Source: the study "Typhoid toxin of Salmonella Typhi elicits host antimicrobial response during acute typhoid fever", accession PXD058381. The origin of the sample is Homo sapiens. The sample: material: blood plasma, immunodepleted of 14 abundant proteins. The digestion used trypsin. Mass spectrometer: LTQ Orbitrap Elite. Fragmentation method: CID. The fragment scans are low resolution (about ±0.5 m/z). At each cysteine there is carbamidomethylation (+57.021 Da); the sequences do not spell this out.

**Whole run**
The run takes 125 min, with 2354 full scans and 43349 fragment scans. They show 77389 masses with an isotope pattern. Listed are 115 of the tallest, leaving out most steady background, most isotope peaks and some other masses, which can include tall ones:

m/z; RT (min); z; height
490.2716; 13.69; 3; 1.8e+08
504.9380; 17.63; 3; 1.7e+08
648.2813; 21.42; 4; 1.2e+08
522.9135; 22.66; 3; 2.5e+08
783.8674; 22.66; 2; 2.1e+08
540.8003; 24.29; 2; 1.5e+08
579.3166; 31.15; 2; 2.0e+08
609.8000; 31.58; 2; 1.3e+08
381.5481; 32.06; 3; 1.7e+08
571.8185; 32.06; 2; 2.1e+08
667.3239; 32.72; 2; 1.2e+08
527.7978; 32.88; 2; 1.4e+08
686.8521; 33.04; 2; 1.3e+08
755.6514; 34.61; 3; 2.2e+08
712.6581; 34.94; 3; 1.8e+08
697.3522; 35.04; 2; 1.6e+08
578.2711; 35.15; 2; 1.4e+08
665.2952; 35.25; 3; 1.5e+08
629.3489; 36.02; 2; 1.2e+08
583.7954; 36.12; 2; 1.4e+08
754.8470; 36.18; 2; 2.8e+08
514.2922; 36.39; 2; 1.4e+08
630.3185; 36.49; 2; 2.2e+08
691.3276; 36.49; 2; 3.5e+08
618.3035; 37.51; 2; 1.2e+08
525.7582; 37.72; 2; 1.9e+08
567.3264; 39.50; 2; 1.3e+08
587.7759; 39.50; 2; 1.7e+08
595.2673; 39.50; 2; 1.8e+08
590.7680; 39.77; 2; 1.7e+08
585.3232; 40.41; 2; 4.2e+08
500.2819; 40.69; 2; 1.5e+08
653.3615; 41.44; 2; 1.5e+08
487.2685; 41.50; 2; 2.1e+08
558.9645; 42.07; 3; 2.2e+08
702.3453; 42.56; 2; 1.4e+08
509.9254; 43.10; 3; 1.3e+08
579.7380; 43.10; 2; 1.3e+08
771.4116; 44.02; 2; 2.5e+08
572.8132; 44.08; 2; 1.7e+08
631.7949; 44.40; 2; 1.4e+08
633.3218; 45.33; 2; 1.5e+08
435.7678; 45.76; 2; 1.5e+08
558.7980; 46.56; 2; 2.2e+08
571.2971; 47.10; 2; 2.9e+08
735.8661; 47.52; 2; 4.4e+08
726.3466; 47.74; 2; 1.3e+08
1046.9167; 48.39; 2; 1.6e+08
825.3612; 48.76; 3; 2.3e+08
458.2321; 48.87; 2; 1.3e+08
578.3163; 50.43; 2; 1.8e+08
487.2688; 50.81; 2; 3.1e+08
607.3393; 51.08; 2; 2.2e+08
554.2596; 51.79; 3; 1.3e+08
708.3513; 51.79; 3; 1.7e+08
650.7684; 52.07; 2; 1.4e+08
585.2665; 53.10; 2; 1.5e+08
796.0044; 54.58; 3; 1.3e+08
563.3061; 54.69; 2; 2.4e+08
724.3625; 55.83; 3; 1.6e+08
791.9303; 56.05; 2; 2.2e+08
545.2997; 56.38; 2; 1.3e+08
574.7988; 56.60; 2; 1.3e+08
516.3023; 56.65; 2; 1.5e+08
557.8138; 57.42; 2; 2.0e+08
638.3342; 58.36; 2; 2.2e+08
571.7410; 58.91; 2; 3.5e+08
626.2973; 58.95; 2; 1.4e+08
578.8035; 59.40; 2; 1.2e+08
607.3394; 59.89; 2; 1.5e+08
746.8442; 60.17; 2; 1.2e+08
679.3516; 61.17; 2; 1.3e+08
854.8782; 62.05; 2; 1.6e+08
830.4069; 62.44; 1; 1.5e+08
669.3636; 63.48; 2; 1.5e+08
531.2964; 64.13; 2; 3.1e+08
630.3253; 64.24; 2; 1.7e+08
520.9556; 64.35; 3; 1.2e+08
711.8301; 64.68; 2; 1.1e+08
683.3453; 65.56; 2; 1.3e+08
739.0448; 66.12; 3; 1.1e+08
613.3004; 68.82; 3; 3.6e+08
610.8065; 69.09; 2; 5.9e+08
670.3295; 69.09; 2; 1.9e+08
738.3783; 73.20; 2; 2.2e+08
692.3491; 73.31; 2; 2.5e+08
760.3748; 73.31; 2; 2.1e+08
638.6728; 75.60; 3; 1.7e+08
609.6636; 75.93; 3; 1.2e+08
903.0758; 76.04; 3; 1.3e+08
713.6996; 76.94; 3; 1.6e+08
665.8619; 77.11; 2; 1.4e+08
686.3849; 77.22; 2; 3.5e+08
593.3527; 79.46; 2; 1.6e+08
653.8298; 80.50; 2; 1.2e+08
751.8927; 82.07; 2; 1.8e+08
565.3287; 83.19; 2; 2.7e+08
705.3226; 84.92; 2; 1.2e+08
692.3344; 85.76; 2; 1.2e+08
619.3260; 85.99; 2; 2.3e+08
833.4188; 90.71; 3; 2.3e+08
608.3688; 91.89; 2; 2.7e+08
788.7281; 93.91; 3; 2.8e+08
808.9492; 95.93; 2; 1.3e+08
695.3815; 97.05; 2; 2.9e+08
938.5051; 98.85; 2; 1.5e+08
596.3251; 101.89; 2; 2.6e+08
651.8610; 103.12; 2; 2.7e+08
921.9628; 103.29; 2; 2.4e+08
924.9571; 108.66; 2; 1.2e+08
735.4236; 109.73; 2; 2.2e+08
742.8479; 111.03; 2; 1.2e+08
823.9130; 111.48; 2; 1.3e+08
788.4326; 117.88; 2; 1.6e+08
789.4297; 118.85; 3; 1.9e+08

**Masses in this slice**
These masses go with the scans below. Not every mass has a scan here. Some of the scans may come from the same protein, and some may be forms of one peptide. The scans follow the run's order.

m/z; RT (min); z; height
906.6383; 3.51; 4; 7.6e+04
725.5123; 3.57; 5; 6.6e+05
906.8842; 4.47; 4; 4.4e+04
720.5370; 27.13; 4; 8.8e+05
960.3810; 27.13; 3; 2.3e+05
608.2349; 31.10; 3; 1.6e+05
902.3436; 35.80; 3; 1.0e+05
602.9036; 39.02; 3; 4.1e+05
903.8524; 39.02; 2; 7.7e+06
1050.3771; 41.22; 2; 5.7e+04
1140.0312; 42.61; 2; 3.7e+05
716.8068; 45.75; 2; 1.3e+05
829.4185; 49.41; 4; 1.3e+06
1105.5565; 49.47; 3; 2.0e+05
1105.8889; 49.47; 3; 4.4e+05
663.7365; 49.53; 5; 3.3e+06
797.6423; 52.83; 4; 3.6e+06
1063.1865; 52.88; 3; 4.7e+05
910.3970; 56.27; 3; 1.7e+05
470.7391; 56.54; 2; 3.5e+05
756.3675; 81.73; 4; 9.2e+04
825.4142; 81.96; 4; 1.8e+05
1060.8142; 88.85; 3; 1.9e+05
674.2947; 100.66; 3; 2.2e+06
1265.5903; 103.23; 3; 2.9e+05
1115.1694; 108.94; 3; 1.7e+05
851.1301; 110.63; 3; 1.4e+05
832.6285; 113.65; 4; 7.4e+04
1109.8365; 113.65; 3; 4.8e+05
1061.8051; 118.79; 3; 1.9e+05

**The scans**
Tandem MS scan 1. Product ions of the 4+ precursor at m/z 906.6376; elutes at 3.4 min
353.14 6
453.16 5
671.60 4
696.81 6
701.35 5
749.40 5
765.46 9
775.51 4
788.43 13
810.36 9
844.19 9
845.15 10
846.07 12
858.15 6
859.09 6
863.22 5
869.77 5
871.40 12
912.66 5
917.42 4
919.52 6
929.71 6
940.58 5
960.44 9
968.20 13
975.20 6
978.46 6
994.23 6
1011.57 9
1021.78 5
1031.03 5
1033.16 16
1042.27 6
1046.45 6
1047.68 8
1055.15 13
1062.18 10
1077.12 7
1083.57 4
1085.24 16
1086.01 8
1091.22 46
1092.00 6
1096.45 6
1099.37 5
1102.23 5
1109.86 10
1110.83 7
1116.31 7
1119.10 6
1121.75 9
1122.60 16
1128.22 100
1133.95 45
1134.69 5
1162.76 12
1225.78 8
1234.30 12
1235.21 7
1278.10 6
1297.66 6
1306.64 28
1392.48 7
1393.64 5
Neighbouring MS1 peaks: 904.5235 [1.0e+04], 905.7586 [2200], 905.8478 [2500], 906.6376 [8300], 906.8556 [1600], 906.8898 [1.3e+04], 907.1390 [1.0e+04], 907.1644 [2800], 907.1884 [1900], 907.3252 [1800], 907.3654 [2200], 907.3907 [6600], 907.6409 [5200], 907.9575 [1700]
Peak assignments:
m/z 701.35: y6
m/z 788.43: y7 +S
m/z 1392.48: y14
m/z 696.81: y14^2+
m/z 765.46: y15^2+ +H
m/z 968.20: y19^2+
m/z 1011.57: y20^2+ +S
m/z 1055.15: y21^2+ +S
m/z 1119.10: y22^2+ +Q
m/z 1162.76: y23^2+ +S
m/z 1234.30: y25^2+ +GS
m/z 1278.10: y26^2+ +S
m/z 1306.64: y27^2+ +G
m/z 1033.16: y31^3+
m/z 1091.22: y33^3+ +SS
m/z 1133.95: y34^3+ +Q
m/z 353.14: b3 +SHQ
m/z 1047.68: b21^2+
m/z 871.40: y8-H2O or y27^3+
m/z 1062.18: y32^3+ or b33^3+
m/z 1393.64: y14 isotope
Rank 1: SHQSSYGQHGSGSSQSSGYGQHGSSSGQTSGFGQHR, confident
Source protein: Filaggrin-2 (FLG2, Q5D862), a common contaminant

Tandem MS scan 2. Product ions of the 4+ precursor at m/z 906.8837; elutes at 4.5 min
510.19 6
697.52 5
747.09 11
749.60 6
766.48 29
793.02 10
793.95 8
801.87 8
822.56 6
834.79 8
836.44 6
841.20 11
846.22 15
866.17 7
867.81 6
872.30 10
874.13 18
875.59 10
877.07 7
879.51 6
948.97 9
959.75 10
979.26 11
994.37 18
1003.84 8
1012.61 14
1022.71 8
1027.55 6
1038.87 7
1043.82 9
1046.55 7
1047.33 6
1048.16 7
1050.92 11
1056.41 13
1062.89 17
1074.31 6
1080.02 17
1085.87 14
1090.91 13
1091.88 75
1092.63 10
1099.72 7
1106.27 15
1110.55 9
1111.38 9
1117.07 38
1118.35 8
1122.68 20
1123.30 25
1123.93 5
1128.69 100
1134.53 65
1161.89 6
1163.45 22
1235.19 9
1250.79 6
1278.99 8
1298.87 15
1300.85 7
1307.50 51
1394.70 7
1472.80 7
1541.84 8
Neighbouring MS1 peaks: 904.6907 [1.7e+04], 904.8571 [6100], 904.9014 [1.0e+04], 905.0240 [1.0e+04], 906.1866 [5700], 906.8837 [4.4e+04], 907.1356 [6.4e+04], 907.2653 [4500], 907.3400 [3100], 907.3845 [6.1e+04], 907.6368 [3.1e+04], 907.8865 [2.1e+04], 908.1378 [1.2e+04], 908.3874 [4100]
Peak assignments:
m/z 747.09: y22^3+
m/z 1163.45: y23^2+ +S
m/z 1235.19: y25^2+ +GS
m/z 1278.99: y26^2+ +S
m/z 1307.50: y27^2+ +G
m/z 979.26: y30^3+ +GQH
m/z 1091.88: y33^3+ +SSY
m/z 1134.53: y34^3+ +Q
m/z 875.59: b8
m/z 1012.61: b9 +H
m/z 1300.85: b13
m/z 801.87: b16^2+ +SQS
m/z 874.13: b18^2+ +SG
m/z 1117.07: b22^2+
m/z 1043.82: b32^3+
m/z 959.75: y19-H2O^2+
m/z 1046.55: y21-H2O^2+
m/z 1062.89: y32^3+ or b33^3+
Rank 1: SHQSSYGQHGSGSSQSSGYGQ(deam)HGSSSGQTSGFGQHR, unlikely; SHQSSYGQHGSGSSQ(deam)SSGYGQHGSSSGQTSGFGQHR, unlikely; SHQSSYGQHGSGSSQSSGYGQHGSSSGQTSGFGQ(deam)HR, unlikely; SHQSSYGQHGSGSSQSSGYGQHGSSSGQ(deam)TSGFGQHR, unlikely
The fragments leave the site open.
Source protein: Filaggrin-2 (FLG2, Q5D862), a common contaminant, if the peptide is right

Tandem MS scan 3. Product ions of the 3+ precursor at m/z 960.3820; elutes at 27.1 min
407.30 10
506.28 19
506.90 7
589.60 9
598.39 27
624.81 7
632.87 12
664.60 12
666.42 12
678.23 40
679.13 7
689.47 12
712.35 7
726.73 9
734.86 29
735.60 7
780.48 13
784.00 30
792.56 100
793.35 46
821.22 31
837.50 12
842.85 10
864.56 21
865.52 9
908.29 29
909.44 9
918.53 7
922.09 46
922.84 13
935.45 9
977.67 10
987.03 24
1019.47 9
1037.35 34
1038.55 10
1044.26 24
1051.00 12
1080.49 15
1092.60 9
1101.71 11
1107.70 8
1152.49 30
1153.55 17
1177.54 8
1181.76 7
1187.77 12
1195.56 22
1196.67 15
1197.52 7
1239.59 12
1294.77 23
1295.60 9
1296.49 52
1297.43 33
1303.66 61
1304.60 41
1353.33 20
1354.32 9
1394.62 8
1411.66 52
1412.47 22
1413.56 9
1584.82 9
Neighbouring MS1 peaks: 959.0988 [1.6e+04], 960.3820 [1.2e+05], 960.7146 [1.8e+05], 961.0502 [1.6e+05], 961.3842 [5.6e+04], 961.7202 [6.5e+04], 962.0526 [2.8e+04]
Peak assignments:
m/z 678.23: y5
m/z 908.29: y7 +DD
m/z 1037.35: y8 +E
m/z 1152.49: y9 +D
m/z 1239.59: y10 +S
m/z 1296.49: y11 +G
m/z 1411.66: y12 +D
m/z 842.85: y14^2+ +CL
m/z 1107.70: y19^2+
m/z 1187.77: y20^2+ +C
m/z 407.30: b3 +RHL
m/z 506.28: b4 +V
m/z 666.42: b5 +C
m/z 780.48: b6 +N
m/z 837.50: b7 +G
m/z 1080.49: b9 +DQ
m/z 1195.56: b10 +D
m/z 598.39: b10^2+
m/z 792.56: b13^2+ +CLD
m/z 821.22: b14^2+ +G
m/z 864.56: b15^2+ +S
m/z 922.09: b16^2+ +D
m/z 1044.26: b18^2+ +ED
m/z 1101.71: b19^2+ +D
m/z 1181.76: b20^2+ +C
m/z 1303.66: b22^2+ +ED
m/z 1019.47: y8-H2O
m/z 1394.62: y12-NH3
m/z 935.45: b8-NH3
m/z 1177.54: b10-H2O
m/z 977.67: b17-H2O^2+
m/z 1092.60: b19-H2O^2+
m/z 1294.77: b22-H2O^2+
m/z 734.86: b12^2+ or b19^3+
m/z 1353.33: b23^2+ or y23-H2O^2+
m/z 679.13: y5 isotope
m/z 909.44: y7 isotope
m/z 1153.55: y9 isotope
m/z 1196.67: b10 isotope
m/z 1297.43: y11 isotope
m/z 1412.47: y12 isotope
Rank 1: RHLVCNGDQDCLDGSDEDDCEDVR, confident
Source protein: Complement component C8 alpha chain (C8A, P07357)

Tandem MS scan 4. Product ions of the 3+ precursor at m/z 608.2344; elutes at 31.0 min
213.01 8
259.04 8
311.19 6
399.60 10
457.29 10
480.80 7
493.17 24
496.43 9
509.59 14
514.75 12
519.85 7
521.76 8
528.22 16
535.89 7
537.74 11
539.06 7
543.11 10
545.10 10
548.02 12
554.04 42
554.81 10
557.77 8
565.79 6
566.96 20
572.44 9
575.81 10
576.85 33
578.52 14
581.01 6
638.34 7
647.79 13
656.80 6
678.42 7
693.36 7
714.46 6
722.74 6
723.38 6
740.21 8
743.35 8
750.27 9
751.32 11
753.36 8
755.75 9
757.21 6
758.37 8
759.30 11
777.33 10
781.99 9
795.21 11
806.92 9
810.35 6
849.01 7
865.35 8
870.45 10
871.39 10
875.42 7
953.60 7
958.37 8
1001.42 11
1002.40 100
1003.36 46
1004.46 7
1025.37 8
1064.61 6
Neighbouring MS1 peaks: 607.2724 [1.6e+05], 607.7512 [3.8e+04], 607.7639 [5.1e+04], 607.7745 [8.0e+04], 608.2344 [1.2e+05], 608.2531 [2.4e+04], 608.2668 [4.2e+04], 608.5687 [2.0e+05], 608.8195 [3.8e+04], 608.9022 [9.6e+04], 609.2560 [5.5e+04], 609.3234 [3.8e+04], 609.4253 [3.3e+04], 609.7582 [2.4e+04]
Peak assignments:
m/z 493.17: y4
m/z 693.36: y6 +SI
m/z 750.27: y7 +G
m/z 865.35: y8 +D
m/z 514.75: y9^2+ +Y
m/z 795.21: b7
m/z 958.37: b8 +Y
m/z 723.38: b13^2+
m/z 259.04: b2-H2O
m/z 777.33: b7-H2O
m/z 528.22: b9-H2O^2+
m/z 656.80: b12-H2O^2+
m/z 714.46: b13-H2O^2+
Rank 1: EM(ox)ECAGTYDGSIDACK, probable
Source protein: Complement factor I (CFI, P05156)

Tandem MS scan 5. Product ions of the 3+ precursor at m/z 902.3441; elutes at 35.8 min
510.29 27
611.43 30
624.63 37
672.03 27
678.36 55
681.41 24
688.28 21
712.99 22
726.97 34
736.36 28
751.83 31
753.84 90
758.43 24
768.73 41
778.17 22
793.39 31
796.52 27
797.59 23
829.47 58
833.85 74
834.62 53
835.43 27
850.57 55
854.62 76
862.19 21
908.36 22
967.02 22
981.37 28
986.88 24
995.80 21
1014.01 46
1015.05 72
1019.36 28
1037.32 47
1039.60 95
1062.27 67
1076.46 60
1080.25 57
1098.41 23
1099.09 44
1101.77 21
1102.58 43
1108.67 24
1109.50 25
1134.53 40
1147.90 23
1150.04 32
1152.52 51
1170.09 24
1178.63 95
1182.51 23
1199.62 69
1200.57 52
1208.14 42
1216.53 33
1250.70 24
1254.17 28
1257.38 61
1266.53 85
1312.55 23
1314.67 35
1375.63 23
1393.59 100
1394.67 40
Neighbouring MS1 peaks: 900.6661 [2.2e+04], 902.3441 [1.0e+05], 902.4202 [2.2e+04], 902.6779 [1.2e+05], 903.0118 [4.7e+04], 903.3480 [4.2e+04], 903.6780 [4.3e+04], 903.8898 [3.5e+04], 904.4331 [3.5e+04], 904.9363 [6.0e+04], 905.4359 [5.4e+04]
Peak assignments:
m/z 678.36: y5
m/z 793.39: y6 +D
m/z 908.36: y7 +D
m/z 1152.52: y9 +DE
m/z 1393.59: y12 +D(-h2o)GS
m/z 753.84: y13^2+ +L
m/z 833.85: y14^2+ +C
m/z 1098.41: y19^2+
m/z 1178.63: y20^2+ +C
m/z 510.29: b4
m/z 681.41: b6 +NG
m/z 796.52: b7 +D
m/z 1039.60: b9 +QD
m/z 1199.62: b10 +C
m/z 1312.55: b11 +L
m/z 1216.53: b21^2+
m/z 688.28: y12-H2O^2+
m/z 1182.51: b10-NH3
m/z 1200.57: b10 isotope
m/z 1394.67: y12 isotope
Rank 1: HLVCNGDQDCLD(-h2o)GSDEDDCEDVR, unlikely; HLVCNGDQDCLDGSD(-h2o)EDDCEDVR, unlikely; HLVCNGDQDCLDGS(-h2o)DEDDCEDVR, unlikely
The fragments leave the site open.
Source protein: Complement component C8 alpha chain (C8A, P07357)

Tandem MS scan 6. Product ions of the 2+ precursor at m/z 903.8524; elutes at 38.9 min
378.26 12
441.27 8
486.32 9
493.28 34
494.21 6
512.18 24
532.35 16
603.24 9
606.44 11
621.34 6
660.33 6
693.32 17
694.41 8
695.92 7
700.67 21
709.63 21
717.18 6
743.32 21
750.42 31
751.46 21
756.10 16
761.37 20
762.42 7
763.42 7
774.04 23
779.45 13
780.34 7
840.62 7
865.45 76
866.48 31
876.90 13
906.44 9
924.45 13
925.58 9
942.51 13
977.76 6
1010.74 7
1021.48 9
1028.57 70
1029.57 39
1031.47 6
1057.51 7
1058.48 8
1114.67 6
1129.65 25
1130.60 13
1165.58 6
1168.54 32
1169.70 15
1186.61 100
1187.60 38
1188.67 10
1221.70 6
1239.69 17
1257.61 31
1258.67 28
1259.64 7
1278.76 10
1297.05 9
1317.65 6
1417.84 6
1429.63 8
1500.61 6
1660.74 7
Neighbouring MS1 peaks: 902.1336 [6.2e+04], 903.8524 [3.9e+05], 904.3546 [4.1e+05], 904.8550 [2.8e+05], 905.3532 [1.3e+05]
Relative to scan 4, the neutral mass is about 15.99 Da lighter. Shared peaks include that scan's y4, y6, y7 and y8. Shifted by that mass: that scan's b7 to 779.45, b8 to 942.51.
Peak assignments:
m/z 378.26: y3 +ACK
m/z 493.28: y4 +D
m/z 606.44: y5 +I
m/z 693.32: y6 +S
m/z 750.42: y7 +G
m/z 865.45: y8 +D
m/z 1028.57: y9 +Y
m/z 1129.65: y10 +T
m/z 1186.61: y11 +G
m/z 1257.61: y12 +A
m/z 709.63: y13^2+ +C
m/z 774.04: y14^2+ +E
m/z 621.34: b5
m/z 779.45: b7 +GT
m/z 942.51: b8 +Y
m/z 1057.51: b9 +D
m/z 1429.63: b13
m/z 1500.61: b14 +A
m/z 1239.69: y12-H2O
m/z 532.35: b4-H2O
m/z 603.24: b5-H2O
m/z 660.33: b6-H2O
m/z 761.37: b7-H2O
m/z 924.45: b8-H2O
m/z 494.21: y4 isotope
m/z 694.41: y6 isotope
m/z 762.42: b7-H2O isotope
m/z 780.34: b7 isotope
m/z 866.48: y8 isotope
m/z 925.58: b8-H2O isotope
m/z 1029.57: y9 isotope
m/z 1130.60: y10 isotope
m/z 1187.60: y11 isotope
m/z 1258.67: y12 isotope
Rank 1: EMECAGTYDGSIDACK, confident
Source protein: Complement factor I (CFI, P05156)

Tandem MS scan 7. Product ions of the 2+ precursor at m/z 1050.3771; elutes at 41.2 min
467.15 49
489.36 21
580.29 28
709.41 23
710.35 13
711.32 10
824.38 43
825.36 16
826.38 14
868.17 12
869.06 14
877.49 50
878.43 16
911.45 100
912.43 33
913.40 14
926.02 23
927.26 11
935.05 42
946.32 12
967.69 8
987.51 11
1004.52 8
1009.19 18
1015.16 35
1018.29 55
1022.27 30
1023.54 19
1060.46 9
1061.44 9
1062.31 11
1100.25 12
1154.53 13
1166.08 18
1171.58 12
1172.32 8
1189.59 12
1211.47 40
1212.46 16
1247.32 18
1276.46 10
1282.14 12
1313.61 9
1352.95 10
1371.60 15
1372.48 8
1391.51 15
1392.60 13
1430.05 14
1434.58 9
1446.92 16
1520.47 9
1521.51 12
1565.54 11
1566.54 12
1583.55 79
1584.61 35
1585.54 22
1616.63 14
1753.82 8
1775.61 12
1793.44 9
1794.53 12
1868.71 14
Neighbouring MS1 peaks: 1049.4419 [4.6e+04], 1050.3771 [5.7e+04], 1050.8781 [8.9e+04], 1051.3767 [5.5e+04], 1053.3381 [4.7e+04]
Peak assignments:
m/z 467.15: y3 +CCK
m/z 580.29: y4 +L
m/z 709.41: y5 +E
m/z 824.38: y6 +D
m/z 911.45: y7 +S
m/z 1154.53: y9 +DQ
m/z 1211.47: y10 +G
m/z 1371.60: y11 +C
m/z 1583.55: y13 +N(-nh3)D
m/z 1753.82: y15 +GI
m/z 877.49: y15^2+
m/z 1868.71: y16 +D
m/z 935.05: y16^2+
m/z 1015.16: y17^2+ +C
m/z 946.32: b9
m/z 1276.46: b12 +DQS
m/z 1391.51: b13 +D
m/z 1520.47: b14 +E
m/z 1565.54: y13-H2O
m/z 1566.54: y13-NH3
m/z 926.02: y16-H2O^2+
m/z 1172.32: b11-NH3
m/z 1616.63: b15-NH3
m/z 1775.61: b16-H2O
m/z 710.35: y5 isotope
m/z 825.36: y6 isotope
m/z 912.43: y7 isotope
m/z 1212.46: y10 isotope
m/z 1372.48: y11 isotope
m/z 1392.60: b13 isotope
m/z 1584.61: y13 isotope
Rank 1: ACDGIN(-nh3)DCGDQSDELCCK, likely
Source protein: Complement factor I (CFI, P05156), if the peptide is right

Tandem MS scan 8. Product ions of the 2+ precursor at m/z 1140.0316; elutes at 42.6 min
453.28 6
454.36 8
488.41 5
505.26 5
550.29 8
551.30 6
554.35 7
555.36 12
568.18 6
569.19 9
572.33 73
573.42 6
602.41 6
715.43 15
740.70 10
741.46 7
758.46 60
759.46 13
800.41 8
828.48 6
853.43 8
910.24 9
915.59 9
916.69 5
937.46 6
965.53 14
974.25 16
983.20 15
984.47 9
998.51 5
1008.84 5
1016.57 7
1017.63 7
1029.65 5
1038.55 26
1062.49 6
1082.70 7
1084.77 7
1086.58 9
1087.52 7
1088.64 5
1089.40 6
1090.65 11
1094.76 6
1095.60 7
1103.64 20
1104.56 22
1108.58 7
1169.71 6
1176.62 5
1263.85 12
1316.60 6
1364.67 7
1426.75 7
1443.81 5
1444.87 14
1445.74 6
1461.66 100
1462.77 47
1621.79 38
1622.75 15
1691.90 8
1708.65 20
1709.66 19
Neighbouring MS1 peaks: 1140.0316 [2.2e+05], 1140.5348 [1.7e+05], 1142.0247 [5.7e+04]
Peak assignments:
m/z 488.41: y4
m/z 602.41: y5 +N
m/z 715.43: y6 +L
m/z 828.48: y7 +L
m/z 1103.64: y10 +STS
m/z 1263.85: y11 +C
m/z 1461.66: y13 +PT
m/z 1621.79: y14 +C
m/z 1708.65: y15 +S
m/z 983.20: y17^2+ +QQ
m/z 1090.65: y19^2+ +SQ
m/z 1176.62: b10
m/z 1086.58: y10-NH3
m/z 1443.81: y13-H2O
m/z 1444.87: y13-NH3
m/z 1691.90: y15-NH3
m/z 910.24: y16-H2O^2+
m/z 974.25: y17-H2O^2+
m/z 554.35: b5-NH3
m/z 800.41: b7-H2O
m/z 915.59: y8 or b8
m/z 1087.52: y10-NH3 isotope
m/z 1445.74: y13-NH3 isotope
m/z 1462.77: y13 isotope
m/z 1622.75: y14 isotope
m/z 1709.66: y15 isotope
Rank 1: VSQQQSCPTCSTSLLNGHFK, confident
Source protein: Inter-alpha-trypsin inhibitor heavy chain H1 (ITIH1, P19827)

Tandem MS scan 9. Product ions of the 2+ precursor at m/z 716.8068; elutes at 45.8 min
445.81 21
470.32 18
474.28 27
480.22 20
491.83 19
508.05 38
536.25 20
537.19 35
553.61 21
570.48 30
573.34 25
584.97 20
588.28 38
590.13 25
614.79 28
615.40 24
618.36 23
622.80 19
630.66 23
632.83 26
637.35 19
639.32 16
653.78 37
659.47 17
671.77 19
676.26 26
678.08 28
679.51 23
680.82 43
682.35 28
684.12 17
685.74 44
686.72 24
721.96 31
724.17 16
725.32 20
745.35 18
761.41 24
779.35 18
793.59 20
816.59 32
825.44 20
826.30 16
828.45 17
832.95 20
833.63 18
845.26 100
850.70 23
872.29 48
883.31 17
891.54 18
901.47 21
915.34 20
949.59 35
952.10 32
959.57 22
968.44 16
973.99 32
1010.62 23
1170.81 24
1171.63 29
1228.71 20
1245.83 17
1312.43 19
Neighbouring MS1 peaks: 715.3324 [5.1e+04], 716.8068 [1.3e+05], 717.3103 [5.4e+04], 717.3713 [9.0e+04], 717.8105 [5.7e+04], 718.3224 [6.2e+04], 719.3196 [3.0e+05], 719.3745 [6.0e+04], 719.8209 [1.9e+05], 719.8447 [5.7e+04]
Peak assignments:
m/z 845.26: y7
m/z 491.83: y8^2+ +H
m/z 622.80: y10^2+ +FD
m/z 588.28: b4
m/z 725.32: b5 +H
m/z 872.29: b6 +F
m/z 1171.63: b9 +LEG
m/z 828.45: y7-NH3
Rank 1: (fo)-CFDHHFLEGSR, possible
Source protein: Coagulation factor XIII B chain (F13B, P05160), if the peptide is right

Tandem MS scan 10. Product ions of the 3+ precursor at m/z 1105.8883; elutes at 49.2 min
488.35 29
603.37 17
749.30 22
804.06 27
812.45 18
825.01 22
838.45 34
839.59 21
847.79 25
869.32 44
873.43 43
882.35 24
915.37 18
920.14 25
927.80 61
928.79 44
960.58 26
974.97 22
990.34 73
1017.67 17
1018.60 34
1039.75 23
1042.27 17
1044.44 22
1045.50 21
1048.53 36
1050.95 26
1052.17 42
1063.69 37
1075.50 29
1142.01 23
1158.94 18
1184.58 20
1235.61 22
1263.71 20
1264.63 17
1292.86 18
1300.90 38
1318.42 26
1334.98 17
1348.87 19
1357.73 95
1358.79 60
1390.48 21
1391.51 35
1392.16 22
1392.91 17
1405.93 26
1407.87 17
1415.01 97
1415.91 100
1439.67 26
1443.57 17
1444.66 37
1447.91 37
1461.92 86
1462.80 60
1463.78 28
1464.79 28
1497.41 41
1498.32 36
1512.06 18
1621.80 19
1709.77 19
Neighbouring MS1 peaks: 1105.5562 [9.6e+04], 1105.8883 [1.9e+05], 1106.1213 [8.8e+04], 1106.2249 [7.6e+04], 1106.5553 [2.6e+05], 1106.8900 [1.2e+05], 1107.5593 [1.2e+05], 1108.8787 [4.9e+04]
Peak assignments:
m/z 488.35: y4
m/z 603.37: y5 +N(deam)
m/z 1017.67: y9
m/z 1709.77: y15
m/z 1391.51: y24^2+
m/z 1447.91: y25^2+ +L
m/z 1497.41: y26^2+ +V
m/z 1044.44: y27^3+ +H
m/z 838.45: b7
m/z 804.06: b14^2+
m/z 847.79: b15^2+ +S
m/z 927.80: b16^2+ +C
m/z 1300.90: b23^2+
m/z 1415.01: b25^2+ +LN(deam)
m/z 1443.57: b26^2+ +G
m/z 1512.06: b27^2+ +H
m/z 1405.93: b25-H2O^2+
m/z 839.59: b7 isotope
Rank 1: KGHVLFRPTVSQQQSCPTCSTSLLN(deam)GHFK, probable; KGHVLFRPTVSQQQSCPTCSTSLLNGHFK with an M+1 precursor, unlikely
Source protein: Inter-alpha-trypsin inhibitor heavy chain H1 (ITIH1, P19827)

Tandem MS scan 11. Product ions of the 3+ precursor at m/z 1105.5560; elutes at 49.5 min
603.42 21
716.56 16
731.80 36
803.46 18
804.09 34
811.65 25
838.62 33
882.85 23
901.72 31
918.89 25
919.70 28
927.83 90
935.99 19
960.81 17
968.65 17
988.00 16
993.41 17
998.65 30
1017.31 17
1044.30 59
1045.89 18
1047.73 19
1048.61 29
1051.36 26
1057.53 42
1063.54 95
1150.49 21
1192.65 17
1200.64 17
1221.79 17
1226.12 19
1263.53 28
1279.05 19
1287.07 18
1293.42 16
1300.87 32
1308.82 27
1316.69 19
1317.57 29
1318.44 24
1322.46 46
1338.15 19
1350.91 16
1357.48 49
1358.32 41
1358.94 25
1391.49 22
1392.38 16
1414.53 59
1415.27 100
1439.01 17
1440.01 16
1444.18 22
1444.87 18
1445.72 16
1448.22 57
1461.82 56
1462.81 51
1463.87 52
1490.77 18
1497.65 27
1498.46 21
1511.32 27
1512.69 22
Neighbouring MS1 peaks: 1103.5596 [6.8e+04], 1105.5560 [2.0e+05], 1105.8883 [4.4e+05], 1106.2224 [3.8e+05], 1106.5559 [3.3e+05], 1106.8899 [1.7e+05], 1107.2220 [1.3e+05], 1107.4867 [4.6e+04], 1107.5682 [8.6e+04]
Against scan 10, the neutral mass is about 1.00 Da lighter. The peaks in common include that scan's b7, b14^2+, b23^2+, b25^2+ and y27^3+.
Peak assignments:
m/z 1263.53: y11
m/z 1461.82: y13 +PT
m/z 811.65: y14^2+ +C
m/z 1317.57: y23^2+
m/z 1044.30: y27^3+
m/z 838.62: b7
m/z 1350.91: b12
m/z 804.09: b14^2+ +QQ
m/z 1150.49: b20^2+
m/z 1200.64: b21^2+ +T
m/z 1300.87: b23^2+ +SL
m/z 1357.48: b24^2+ +L
m/z 1414.53: b25^2+ +N
m/z 1511.32: b27^2+ +GH
m/z 927.83: b16^2+ or y24^3+
m/z 998.65: y9-H2O or y26^3+
m/z 1462.81: y13 isotope
Rank 1: KGHVLFRPTVSQQQSCPTCSTSLLNGHFK, confident
Source protein: Inter-alpha-trypsin inhibitor heavy chain H1 (ITIH1, P19827)

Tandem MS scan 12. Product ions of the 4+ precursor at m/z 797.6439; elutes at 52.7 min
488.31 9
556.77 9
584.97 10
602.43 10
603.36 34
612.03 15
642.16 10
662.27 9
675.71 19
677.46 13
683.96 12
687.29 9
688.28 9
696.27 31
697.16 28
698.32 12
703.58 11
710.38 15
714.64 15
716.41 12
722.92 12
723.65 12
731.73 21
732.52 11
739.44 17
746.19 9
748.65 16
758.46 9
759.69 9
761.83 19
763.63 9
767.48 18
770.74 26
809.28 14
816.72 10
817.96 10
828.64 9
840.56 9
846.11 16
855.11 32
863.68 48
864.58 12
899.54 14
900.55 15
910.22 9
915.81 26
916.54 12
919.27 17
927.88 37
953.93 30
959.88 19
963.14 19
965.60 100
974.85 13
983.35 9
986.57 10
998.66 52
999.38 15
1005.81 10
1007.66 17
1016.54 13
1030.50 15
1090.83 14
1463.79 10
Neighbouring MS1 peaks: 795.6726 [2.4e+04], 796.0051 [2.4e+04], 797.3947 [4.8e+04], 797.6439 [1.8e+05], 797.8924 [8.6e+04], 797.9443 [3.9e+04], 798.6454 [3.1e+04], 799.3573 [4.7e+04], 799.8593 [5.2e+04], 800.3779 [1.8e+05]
Compared with scan 10, the neutral mass is about 128.10 Da lighter. The peaks in common include scan 10's y4 and y5. Moved by the same mass, divided by the ion's charge: scan 10's b7 to 710.38 (b6 here), b16^2+ to 863.68 (b15^2+ here).
Peak assignments:
m/z 488.31: y4
m/z 603.36: y5 +N(deam)
m/z 716.41: y6 +L
m/z 916.54: y8 +SL
m/z 927.88: y24^3+
m/z 998.66: y26^3+ +VL
m/z 710.38: b6
m/z 1007.66: b9 +PTV
m/z 612.03: b11^2+ +SQ
m/z 863.68: b15^2+
m/z 899.54: y8-NH3
m/z 965.60: y25^3+ or b26^3+
Rank 1: GHVLFRPTVSQQQSCPTCSTSLLN(deam)GHFK, probable; GHVLFRPTVSQQQSCPTCSTSLLNGHFK with an M+1 precursor, unlikely
Source protein: Inter-alpha-trypsin inhibitor heavy chain H1 (ITIH1, P19827)

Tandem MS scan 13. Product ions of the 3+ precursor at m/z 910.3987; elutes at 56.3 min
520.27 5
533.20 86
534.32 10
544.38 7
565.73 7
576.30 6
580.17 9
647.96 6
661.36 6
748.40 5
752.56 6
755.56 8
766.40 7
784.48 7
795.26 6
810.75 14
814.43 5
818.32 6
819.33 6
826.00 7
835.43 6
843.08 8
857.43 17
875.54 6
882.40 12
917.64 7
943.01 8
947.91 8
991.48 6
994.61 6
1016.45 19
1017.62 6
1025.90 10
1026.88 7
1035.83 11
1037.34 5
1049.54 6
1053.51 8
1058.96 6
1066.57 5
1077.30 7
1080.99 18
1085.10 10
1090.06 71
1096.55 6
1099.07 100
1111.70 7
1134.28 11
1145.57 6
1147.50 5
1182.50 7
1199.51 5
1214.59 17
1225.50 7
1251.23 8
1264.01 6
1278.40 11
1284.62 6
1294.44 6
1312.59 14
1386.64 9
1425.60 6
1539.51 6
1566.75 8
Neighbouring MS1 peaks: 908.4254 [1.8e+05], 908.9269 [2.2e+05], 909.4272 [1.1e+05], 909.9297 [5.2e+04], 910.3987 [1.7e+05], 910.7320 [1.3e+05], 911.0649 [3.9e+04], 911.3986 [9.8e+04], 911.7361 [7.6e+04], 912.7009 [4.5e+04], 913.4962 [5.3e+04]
Peak assignments:
m/z 533.20: y4
m/z 661.36: y5 +Q
m/z 748.40: y6 +S
m/z 835.43: y7 +S
m/z 1053.51: y8 +W(diox)
m/z 1225.50: y10 +DG
m/z 1312.59: y11 +S
m/z 1425.60: y12 +L
m/z 857.43: y14^2+ +QC
m/z 1264.01: y22^2+
m/z 1016.45: b10
m/z 810.75: b15^2+
m/z 991.48: b18^2+ +GW(diox)S
m/z 1099.07: b20^2+ +SQ
m/z 1147.50: b21^2+ +P
m/z 1278.40: b23^2+ +TC
m/z 1294.44: y11-H2O
m/z 1025.90: b19-H2O^2+
m/z 1090.06: b20-H2O^2+
m/z 534.32: y4 isotope
m/z 1017.62: b10 isotope
Rank 1: TTGGKDEEVVQCLSDGW(diox)SSQPTCR, probable
Source protein: Coagulation factor XIII B chain (F13B, P05160)

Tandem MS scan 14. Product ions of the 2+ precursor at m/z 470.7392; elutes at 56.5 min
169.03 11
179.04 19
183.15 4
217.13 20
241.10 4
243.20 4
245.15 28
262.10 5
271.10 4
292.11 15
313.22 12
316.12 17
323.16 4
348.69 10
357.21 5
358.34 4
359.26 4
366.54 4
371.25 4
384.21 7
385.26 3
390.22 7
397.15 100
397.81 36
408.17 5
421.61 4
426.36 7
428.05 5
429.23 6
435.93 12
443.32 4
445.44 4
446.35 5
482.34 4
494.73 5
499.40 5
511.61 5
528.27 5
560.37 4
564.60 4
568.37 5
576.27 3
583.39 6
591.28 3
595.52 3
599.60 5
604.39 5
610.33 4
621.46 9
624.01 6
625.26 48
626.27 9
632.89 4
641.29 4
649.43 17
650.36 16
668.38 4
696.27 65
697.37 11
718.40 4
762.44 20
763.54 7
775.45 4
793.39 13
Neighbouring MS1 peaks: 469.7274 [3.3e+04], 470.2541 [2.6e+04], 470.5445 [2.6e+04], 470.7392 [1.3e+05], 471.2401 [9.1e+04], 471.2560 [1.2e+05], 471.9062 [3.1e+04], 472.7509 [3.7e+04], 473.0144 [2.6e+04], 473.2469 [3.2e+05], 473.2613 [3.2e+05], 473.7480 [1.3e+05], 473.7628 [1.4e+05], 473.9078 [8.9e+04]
Peak assignments:
m/z 179.04: y1 +C
m/z 292.11: y2 +I
m/z 429.23: y3 +H
m/z 528.27: y4 +V
m/z 625.26: y5 +P
m/z 313.22: y5^2+
m/z 696.27: y6 +A
m/z 348.69: y6^2+
m/z 793.39: y7 +P
m/z 397.15: y7^2+
m/z 245.15: b2 +FP
m/z 316.12: b3 +A
m/z 649.43: b6 +PVH
m/z 762.44: b7 +I
m/z 217.13: a2
m/z 626.27: y5 isotope
m/z 697.37: y6 isotope
m/z 763.54: b7 isotope
Rank 1: FPAPVHIC, confident
Source protein: Serum amyloid P-component (APCS, P02743)

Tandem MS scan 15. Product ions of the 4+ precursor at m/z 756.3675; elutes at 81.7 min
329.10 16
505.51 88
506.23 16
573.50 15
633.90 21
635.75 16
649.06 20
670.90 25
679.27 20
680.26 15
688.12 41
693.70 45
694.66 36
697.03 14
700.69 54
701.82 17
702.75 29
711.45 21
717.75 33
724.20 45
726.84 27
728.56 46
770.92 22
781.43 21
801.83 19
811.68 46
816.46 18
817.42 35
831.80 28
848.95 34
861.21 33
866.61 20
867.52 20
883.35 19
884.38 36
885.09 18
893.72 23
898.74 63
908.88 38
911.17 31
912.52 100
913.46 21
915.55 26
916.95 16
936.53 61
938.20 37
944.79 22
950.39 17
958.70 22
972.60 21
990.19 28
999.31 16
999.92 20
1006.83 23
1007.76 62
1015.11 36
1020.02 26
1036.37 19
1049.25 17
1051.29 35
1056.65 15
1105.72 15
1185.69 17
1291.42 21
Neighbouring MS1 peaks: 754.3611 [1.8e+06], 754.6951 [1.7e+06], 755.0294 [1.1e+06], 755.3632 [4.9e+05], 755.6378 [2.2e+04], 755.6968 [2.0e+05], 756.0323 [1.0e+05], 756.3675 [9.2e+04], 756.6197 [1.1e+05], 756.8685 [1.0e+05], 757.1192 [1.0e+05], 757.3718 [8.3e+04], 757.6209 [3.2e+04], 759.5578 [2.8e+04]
Peak assignments:
m/z 329.10: y3 +GPR
m/z 573.50: y5 +ML
m/z 912.52: y8 +PLE
m/z 505.51: y9^2+ +P
m/z 670.90: y12^2+ +EDS
m/z 884.38: y16^2+
m/z 936.53: y26^3+
m/z 816.46: b8
m/z 1007.76: b19^2+
m/z 817.42: b23^3+
m/z 1291.42: b24^2+ +M
m/z 861.21: b24^3+
m/z 950.39: b27^3+ +LGP
m/z 913.46: y8 isotope
Rank 1: (fo)-GMADQDGLKPTIDKPSEDSPPLEMLGPR, unlikely
Source protein: Inter-alpha-trypsin inhibitor heavy chain H1 (ITIH1, P19827), if the peptide is right

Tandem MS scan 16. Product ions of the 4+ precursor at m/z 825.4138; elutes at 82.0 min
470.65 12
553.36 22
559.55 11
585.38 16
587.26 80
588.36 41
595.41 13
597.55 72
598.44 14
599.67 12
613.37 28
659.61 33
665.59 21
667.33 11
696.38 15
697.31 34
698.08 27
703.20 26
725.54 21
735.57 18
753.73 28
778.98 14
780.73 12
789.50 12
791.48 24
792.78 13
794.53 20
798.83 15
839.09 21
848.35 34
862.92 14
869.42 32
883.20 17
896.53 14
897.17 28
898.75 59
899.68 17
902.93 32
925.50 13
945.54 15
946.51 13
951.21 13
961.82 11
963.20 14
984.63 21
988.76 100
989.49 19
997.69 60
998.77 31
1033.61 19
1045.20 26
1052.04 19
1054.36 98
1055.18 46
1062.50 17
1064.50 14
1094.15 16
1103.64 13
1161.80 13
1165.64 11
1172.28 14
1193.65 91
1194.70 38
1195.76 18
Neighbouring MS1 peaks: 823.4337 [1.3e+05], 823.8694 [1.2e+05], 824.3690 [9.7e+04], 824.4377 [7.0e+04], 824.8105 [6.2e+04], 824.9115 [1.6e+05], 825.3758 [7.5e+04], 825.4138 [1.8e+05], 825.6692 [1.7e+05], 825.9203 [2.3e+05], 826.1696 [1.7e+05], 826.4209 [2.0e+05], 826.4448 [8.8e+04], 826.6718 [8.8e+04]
Peak assignments: none
Rank 1: not identified

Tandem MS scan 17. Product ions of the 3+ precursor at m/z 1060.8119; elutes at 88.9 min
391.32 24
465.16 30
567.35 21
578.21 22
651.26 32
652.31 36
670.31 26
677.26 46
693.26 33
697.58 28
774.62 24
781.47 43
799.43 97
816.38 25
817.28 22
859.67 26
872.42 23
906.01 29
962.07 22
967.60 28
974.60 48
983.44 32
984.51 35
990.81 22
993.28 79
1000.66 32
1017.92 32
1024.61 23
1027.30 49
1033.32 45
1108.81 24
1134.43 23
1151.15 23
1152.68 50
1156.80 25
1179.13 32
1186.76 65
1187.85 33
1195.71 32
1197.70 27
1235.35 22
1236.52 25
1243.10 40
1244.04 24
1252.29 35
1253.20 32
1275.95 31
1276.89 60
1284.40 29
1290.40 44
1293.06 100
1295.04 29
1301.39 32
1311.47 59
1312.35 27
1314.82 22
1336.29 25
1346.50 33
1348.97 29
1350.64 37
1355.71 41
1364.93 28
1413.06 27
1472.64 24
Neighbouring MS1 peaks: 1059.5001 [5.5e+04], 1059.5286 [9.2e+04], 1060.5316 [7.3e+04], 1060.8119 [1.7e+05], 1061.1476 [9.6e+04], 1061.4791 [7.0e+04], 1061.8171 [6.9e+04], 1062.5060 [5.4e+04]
Peak assignments: none
Rank 1: no peptide assigned

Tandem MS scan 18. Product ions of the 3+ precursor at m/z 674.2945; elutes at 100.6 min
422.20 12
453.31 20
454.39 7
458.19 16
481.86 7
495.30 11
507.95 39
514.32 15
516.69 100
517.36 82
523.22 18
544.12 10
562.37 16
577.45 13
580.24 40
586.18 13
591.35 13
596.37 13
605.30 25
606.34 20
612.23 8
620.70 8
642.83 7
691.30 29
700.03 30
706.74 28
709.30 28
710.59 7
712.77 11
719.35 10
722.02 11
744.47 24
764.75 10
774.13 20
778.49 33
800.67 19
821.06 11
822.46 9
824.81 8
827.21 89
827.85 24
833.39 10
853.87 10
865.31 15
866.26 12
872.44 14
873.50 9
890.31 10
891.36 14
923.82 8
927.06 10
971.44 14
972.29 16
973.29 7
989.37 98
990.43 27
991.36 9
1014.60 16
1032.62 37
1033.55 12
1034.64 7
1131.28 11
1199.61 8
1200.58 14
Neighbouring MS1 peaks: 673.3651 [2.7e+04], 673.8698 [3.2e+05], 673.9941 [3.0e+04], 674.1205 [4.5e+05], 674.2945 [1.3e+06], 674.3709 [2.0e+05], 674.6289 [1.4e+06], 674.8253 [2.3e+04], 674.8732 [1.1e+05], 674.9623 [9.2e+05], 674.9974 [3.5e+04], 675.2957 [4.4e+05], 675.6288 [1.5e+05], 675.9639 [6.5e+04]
Peak assignments: none
Rank 1: not identified

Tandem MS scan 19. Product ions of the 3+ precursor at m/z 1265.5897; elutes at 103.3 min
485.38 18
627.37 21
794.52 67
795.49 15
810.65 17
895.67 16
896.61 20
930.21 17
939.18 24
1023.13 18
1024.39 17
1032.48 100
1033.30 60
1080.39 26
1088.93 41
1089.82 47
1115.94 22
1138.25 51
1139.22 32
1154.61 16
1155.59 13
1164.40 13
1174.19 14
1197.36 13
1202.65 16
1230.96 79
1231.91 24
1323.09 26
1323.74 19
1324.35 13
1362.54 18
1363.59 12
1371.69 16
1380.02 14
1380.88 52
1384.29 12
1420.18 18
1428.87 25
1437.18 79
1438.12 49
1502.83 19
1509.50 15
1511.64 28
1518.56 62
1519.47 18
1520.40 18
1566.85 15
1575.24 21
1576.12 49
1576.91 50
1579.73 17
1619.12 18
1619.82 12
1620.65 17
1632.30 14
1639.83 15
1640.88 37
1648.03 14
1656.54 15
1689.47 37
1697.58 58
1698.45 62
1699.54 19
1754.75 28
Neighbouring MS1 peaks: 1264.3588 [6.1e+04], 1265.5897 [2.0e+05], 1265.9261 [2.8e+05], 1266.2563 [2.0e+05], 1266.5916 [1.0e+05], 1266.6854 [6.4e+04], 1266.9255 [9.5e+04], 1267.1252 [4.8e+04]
Peak assignments:
m/z 485.38: y3 +YFR
m/z 794.52: y6 +HGD
m/z 1154.61: y10
m/z 1620.65: y14
m/z 1032.48: y19^2+
m/z 1088.93: y20^2+ +I
m/z 1138.25: y21^2+ +V
m/z 1174.19: y22^2+ +A
m/z 1230.96: y23^2+ +N
m/z 1323.09: y25^2+ +LA
m/z 1380.02: y26^2+ +N
m/z 1437.18: y27^2+ +N
m/z 1518.56: y28^2+ +Y
m/z 1576.12: y29^2+ +N
m/z 1697.58: y31^2+ +DE
m/z 1754.75: y32^2+ +L
m/z 1566.85: y29-H2O^2+
m/z 627.37: b6-H2O or y11^2+
m/z 795.49: y6 isotope
m/z 1155.59: y10 isotope
Rank 1: GMVLDENYNNLANAVISVSGIN(deam)HDVTSGDHGDYFR, likely
Source protein: Carboxypeptidase N catalytic chain (CPN1, P15169), if the peptide is right

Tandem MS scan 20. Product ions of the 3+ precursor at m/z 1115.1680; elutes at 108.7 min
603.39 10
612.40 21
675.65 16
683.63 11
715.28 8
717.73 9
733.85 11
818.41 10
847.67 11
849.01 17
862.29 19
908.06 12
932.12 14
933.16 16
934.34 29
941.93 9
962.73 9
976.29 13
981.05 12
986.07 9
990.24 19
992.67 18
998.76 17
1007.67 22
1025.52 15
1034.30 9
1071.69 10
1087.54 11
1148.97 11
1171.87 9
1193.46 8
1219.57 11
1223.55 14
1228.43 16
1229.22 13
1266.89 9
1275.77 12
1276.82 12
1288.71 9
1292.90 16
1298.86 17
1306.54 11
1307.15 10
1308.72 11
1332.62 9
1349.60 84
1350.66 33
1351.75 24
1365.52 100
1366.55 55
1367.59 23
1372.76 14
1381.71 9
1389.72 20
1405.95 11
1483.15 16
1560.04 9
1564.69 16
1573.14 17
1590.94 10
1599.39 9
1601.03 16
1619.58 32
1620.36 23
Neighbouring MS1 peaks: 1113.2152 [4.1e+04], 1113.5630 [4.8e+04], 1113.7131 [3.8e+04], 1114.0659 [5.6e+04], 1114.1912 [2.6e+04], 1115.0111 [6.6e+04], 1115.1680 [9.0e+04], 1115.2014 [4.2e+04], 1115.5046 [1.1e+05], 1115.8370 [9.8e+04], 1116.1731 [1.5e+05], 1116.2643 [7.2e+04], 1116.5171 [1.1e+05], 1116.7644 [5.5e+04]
Peak assignments:
m/z 862.29: y7
m/z 1025.52: y8 +Y
m/z 1365.52: y11 +PDQ
m/z 1034.30: y17^2+
m/z 1306.54: y22^2+
m/z 976.29: b8
m/z 990.24: b17^2+
m/z 1298.86: b22^2+
m/z 715.28: b6-NH3
m/z 1599.39: b27^2+ or y27-H2O^2+
m/z 1366.55: y11 isotope
Rank 1: KDDIM(ox)LDEGMLQSLMELPDQYNYGM(ox)YAK, possible; KDDIMLDEGMLQSLM(ox)ELPDQYNYGM(ox)YAK, possible; KDDIMLDEGM(ox)LQSLMELPDQYNYGM(ox)YAK, unlikely
The fragments leave the site open.
Source protein: Complement component C8 alpha chain (C8A, P07357)

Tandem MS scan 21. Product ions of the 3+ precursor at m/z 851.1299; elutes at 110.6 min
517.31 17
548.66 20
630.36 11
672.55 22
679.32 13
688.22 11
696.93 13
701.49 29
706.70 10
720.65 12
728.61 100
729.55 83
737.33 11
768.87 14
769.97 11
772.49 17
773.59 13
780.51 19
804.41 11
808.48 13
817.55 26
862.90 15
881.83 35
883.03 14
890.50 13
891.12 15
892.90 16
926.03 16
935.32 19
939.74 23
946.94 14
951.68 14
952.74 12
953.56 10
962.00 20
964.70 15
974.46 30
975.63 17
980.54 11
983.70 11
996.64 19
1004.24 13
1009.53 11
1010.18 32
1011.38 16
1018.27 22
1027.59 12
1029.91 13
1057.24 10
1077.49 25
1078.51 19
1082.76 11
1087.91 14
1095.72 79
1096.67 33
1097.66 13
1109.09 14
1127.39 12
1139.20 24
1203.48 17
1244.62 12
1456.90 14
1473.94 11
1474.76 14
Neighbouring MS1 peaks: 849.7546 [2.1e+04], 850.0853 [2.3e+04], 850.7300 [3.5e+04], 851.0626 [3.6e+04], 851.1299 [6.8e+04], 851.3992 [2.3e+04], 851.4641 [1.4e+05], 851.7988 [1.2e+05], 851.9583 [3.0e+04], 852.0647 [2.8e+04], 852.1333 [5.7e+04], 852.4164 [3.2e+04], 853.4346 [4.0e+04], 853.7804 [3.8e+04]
Peak assignments:
m/z 517.31: y4
m/z 630.36: y5 +I
m/z 701.49: y6 +A
m/z 772.49: y7 +A
m/z 1095.72: y10 +PLL
m/z 892.90: y15^2+
m/z 1109.09: y19^2+
m/z 672.55: b11^2+
m/z 1456.90: b12 +L
m/z 728.61: b12^2+
m/z 890.50: b15^2+ +PLL
m/z 926.03: b16^2+ +A
m/z 962.00: b17^2+ +A
m/z 1082.76: b19^2+ +IE
m/z 1139.20: b20^2+ +I
m/z 1203.48: b21^2+ +Q
m/z 881.83: b15-H2O^2+
m/z 1018.27: b18^2+ or y18-H2O^2+
m/z 1096.67: y10 isotope
Rank 1: HVVYPTAWM(ox)NQLPLLAAIEIQK, confident
Source protein: Biotinidase (BTD, P43251)

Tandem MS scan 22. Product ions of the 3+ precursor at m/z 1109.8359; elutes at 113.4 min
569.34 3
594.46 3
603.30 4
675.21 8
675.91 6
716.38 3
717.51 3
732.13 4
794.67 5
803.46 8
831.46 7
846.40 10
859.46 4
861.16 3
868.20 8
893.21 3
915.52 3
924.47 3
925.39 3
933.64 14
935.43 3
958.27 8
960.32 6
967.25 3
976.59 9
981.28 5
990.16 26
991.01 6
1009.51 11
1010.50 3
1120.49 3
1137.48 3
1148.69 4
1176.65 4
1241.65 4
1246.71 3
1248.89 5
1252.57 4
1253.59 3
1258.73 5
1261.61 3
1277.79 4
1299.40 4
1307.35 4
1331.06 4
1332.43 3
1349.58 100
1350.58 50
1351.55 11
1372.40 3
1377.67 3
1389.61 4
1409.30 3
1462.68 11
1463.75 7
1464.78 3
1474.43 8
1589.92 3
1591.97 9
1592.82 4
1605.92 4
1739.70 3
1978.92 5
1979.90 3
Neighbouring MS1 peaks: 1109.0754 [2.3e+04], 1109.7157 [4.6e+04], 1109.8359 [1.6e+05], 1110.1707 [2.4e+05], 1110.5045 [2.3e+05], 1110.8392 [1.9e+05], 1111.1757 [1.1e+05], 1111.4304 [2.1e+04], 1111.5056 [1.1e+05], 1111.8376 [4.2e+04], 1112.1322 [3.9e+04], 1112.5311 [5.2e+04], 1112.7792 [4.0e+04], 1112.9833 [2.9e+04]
Peak assignments:
m/z 569.34: y5
m/z 846.40: y7 +NY
m/z 1009.51: y8 +Y
m/z 1137.48: y9 +Q
m/z 1252.57: y10 +D
m/z 1349.58: y11 +P
m/z 675.21: y11^2+
m/z 1462.68: y12 +L
m/z 603.30: b5
m/z 716.38: b6 +L
m/z 831.46: b7 +D
m/z 960.32: b8 +E
m/z 1261.61: b11 +GML
m/z 1389.61: b12 +Q
m/z 1589.92: b14 +SL
m/z 933.64: b16^2+ +M(ox)E
m/z 1978.92: b17 +L
m/z 990.16: b17^2+
m/z 1241.65: b21^2+
m/z 924.47: b16-H2O^2+
m/z 803.46: a7
m/z 1010.50: y8 isotope
m/z 1253.59: y10 isotope
m/z 1350.58: y11 isotope
m/z 1463.75: y12 isotope
m/z 1979.90: b17 isotope
Rank 1: KDDIMLDEGMLQSLM(ox)ELPDQYNYGMYAK, probable; KDDIMLDEGM(ox)LQSLMELPDQYNYGMYAK, unlikely
The fragments leave the site open.
Source protein: Complement component C8 alpha chain (C8A, P07357)

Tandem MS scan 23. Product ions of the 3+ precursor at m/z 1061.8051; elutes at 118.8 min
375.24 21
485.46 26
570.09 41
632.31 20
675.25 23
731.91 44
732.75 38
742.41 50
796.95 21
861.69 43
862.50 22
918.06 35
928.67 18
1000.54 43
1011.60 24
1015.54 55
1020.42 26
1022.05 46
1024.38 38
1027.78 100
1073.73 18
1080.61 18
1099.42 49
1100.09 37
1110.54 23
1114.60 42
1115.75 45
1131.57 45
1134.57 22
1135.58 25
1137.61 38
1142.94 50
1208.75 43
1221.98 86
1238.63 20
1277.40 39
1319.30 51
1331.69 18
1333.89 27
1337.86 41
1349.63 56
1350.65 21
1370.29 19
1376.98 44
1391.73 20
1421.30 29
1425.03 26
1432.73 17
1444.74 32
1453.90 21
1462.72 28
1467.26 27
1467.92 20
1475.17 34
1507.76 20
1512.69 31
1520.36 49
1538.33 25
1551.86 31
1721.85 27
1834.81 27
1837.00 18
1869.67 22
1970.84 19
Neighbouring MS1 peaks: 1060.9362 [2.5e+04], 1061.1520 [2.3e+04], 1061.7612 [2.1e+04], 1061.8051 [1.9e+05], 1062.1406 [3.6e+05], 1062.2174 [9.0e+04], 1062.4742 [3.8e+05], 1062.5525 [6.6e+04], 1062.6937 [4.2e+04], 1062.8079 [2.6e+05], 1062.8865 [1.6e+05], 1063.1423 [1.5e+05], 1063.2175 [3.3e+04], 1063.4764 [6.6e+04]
Against scan 22, the neutral mass is about 144.09 Da lighter. Recurring here: scan 22's y9, y11 and y12. Shifted by that mass, divided by the ion's charge: scan 22's b16^2+ to 861.69 (b15^2+ here), b17 to 1834.81 (b16 here), b17^2+ to 918.06 (b16^2+ here).
Peak assignments:
m/z 1137.61: y9
m/z 1349.63: y11 +PD
m/z 1462.72: y12 +L
m/z 1020.42: b9
m/z 1721.85: b15
m/z 861.69: b15^2+
m/z 1834.81: b16 +L
m/z 918.06: b16^2+
m/z 1024.38: b18^2+ +PD
m/z 1073.73: y18-H2O^2+
m/z 1331.69: b12-NH3 or y11-H2O
m/z 1350.65: y11 isotope
Rank 1: DDIMLDEGMLQSLMELPDQYNYGMYAK, probable
Source protein: Complement component C8 alpha chain (C8A, P07357)

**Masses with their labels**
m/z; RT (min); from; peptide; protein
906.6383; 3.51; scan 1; SHQSSYGQHGSGSSQSSGYGQHGSSSGQTSGFGQHR; FLG2, a contaminant
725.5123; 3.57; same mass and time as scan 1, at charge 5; SHQSSYGQHGSGSSQSSGYGQHGSSSGQTSGFGQHR; FLG2, a contaminant
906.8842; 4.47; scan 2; SHQSSYGQHGSGSSQSSGYGQ(deam)HGSSSGQTSGFGQHR (only a guess); FLG2, a contaminant, if the peptide is right
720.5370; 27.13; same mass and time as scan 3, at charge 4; RHLVCNGDQDCLDGSDEDDCEDVR; C8A
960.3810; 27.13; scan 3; RHLVCNGDQDCLDGSDEDDCEDVR; C8A
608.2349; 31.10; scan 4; EM(ox)ECAGTYDGSIDACK; CFI
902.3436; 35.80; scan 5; HLVCNGDQDCLD(-h2o)GSDEDDCEDVR (site uncertain); C8A
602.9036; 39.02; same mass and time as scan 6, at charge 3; EMECAGTYDGSIDACK; CFI
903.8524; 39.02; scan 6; EMECAGTYDGSIDACK; CFI
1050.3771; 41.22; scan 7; ACDGIN(-nh3)DCGDQSDELCCK (uncertain); CFI, if the peptide is right
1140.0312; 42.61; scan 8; VSQQQSCPTCSTSLLNGHFK; ITIH1
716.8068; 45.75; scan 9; (fo)-CFDHHFLEGSR (only a guess); F13B, if the peptide is right
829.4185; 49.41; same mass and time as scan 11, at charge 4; KGHVLFRPTVSQQQSCPTCSTSLLNGHFK; ITIH1
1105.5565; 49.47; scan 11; KGHVLFRPTVSQQQSCPTCSTSLLNGHFK; ITIH1
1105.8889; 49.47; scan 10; KGHVLFRPTVSQQQSCPTCSTSLLN(deam)GHFK (modification uncertain); ITIH1
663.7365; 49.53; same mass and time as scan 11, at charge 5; KGHVLFRPTVSQQQSCPTCSTSLLNGHFK; ITIH1
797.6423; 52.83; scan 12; GHVLFRPTVSQQQSCPTCSTSLLN(deam)GHFK (modification uncertain); ITIH1
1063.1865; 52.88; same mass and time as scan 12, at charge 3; GHVLFRPTVSQQQSCPTCSTSLLN(deam)GHFK (modification uncertain); ITIH1
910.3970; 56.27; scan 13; TTGGKDEEVVQCLSDGW(diox)SSQPTCR; F13B
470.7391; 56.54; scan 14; FPAPVHIC; APCS
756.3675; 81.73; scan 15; (fo)-GMADQDGLKPTIDKPSEDSPPLEMLGPR (only a guess); ITIH1, if the peptide is right
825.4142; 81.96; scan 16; no label; -
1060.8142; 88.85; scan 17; no label; -
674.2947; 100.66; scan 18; no label; -
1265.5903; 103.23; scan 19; GMVLDENYNNLANAVISVSGIN(deam)HDVTSGDHGDYFR (uncertain); CPN1, if the peptide is right
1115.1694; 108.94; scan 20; KDDIM(ox)LDEGMLQSLMELPDQYNYGM(ox)YAK (site uncertain); C8A
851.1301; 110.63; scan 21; HVVYPTAWM(ox)NQLPLLAAIEIQK; BTD
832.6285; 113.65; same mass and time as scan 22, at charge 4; KDDIMLDEGMLQSLM(ox)ELPDQYNYGMYAK (site uncertain); C8A
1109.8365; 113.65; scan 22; KDDIMLDEGMLQSLM(ox)ELPDQYNYGMYAK (site uncertain); C8A
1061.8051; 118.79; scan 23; DDIMLDEGMLQSLMELPDQYNYGMYAK; C8A

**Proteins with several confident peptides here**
- Scans 3, 5, 20, 22 and 23: 4 peptides of Complement component C8 alpha chain (C8A, P07357). These scans cover residues 111-134 and 305-332 of its 584 residues.
- Scans 8, 10, 11 and 12: 3 peptides of Inter-alpha-trypsin inhibitor heavy chain H1 (ITIH1, P19827). These scans cover residues 229-257 of its 911 residues. Scan 15 may belong here too.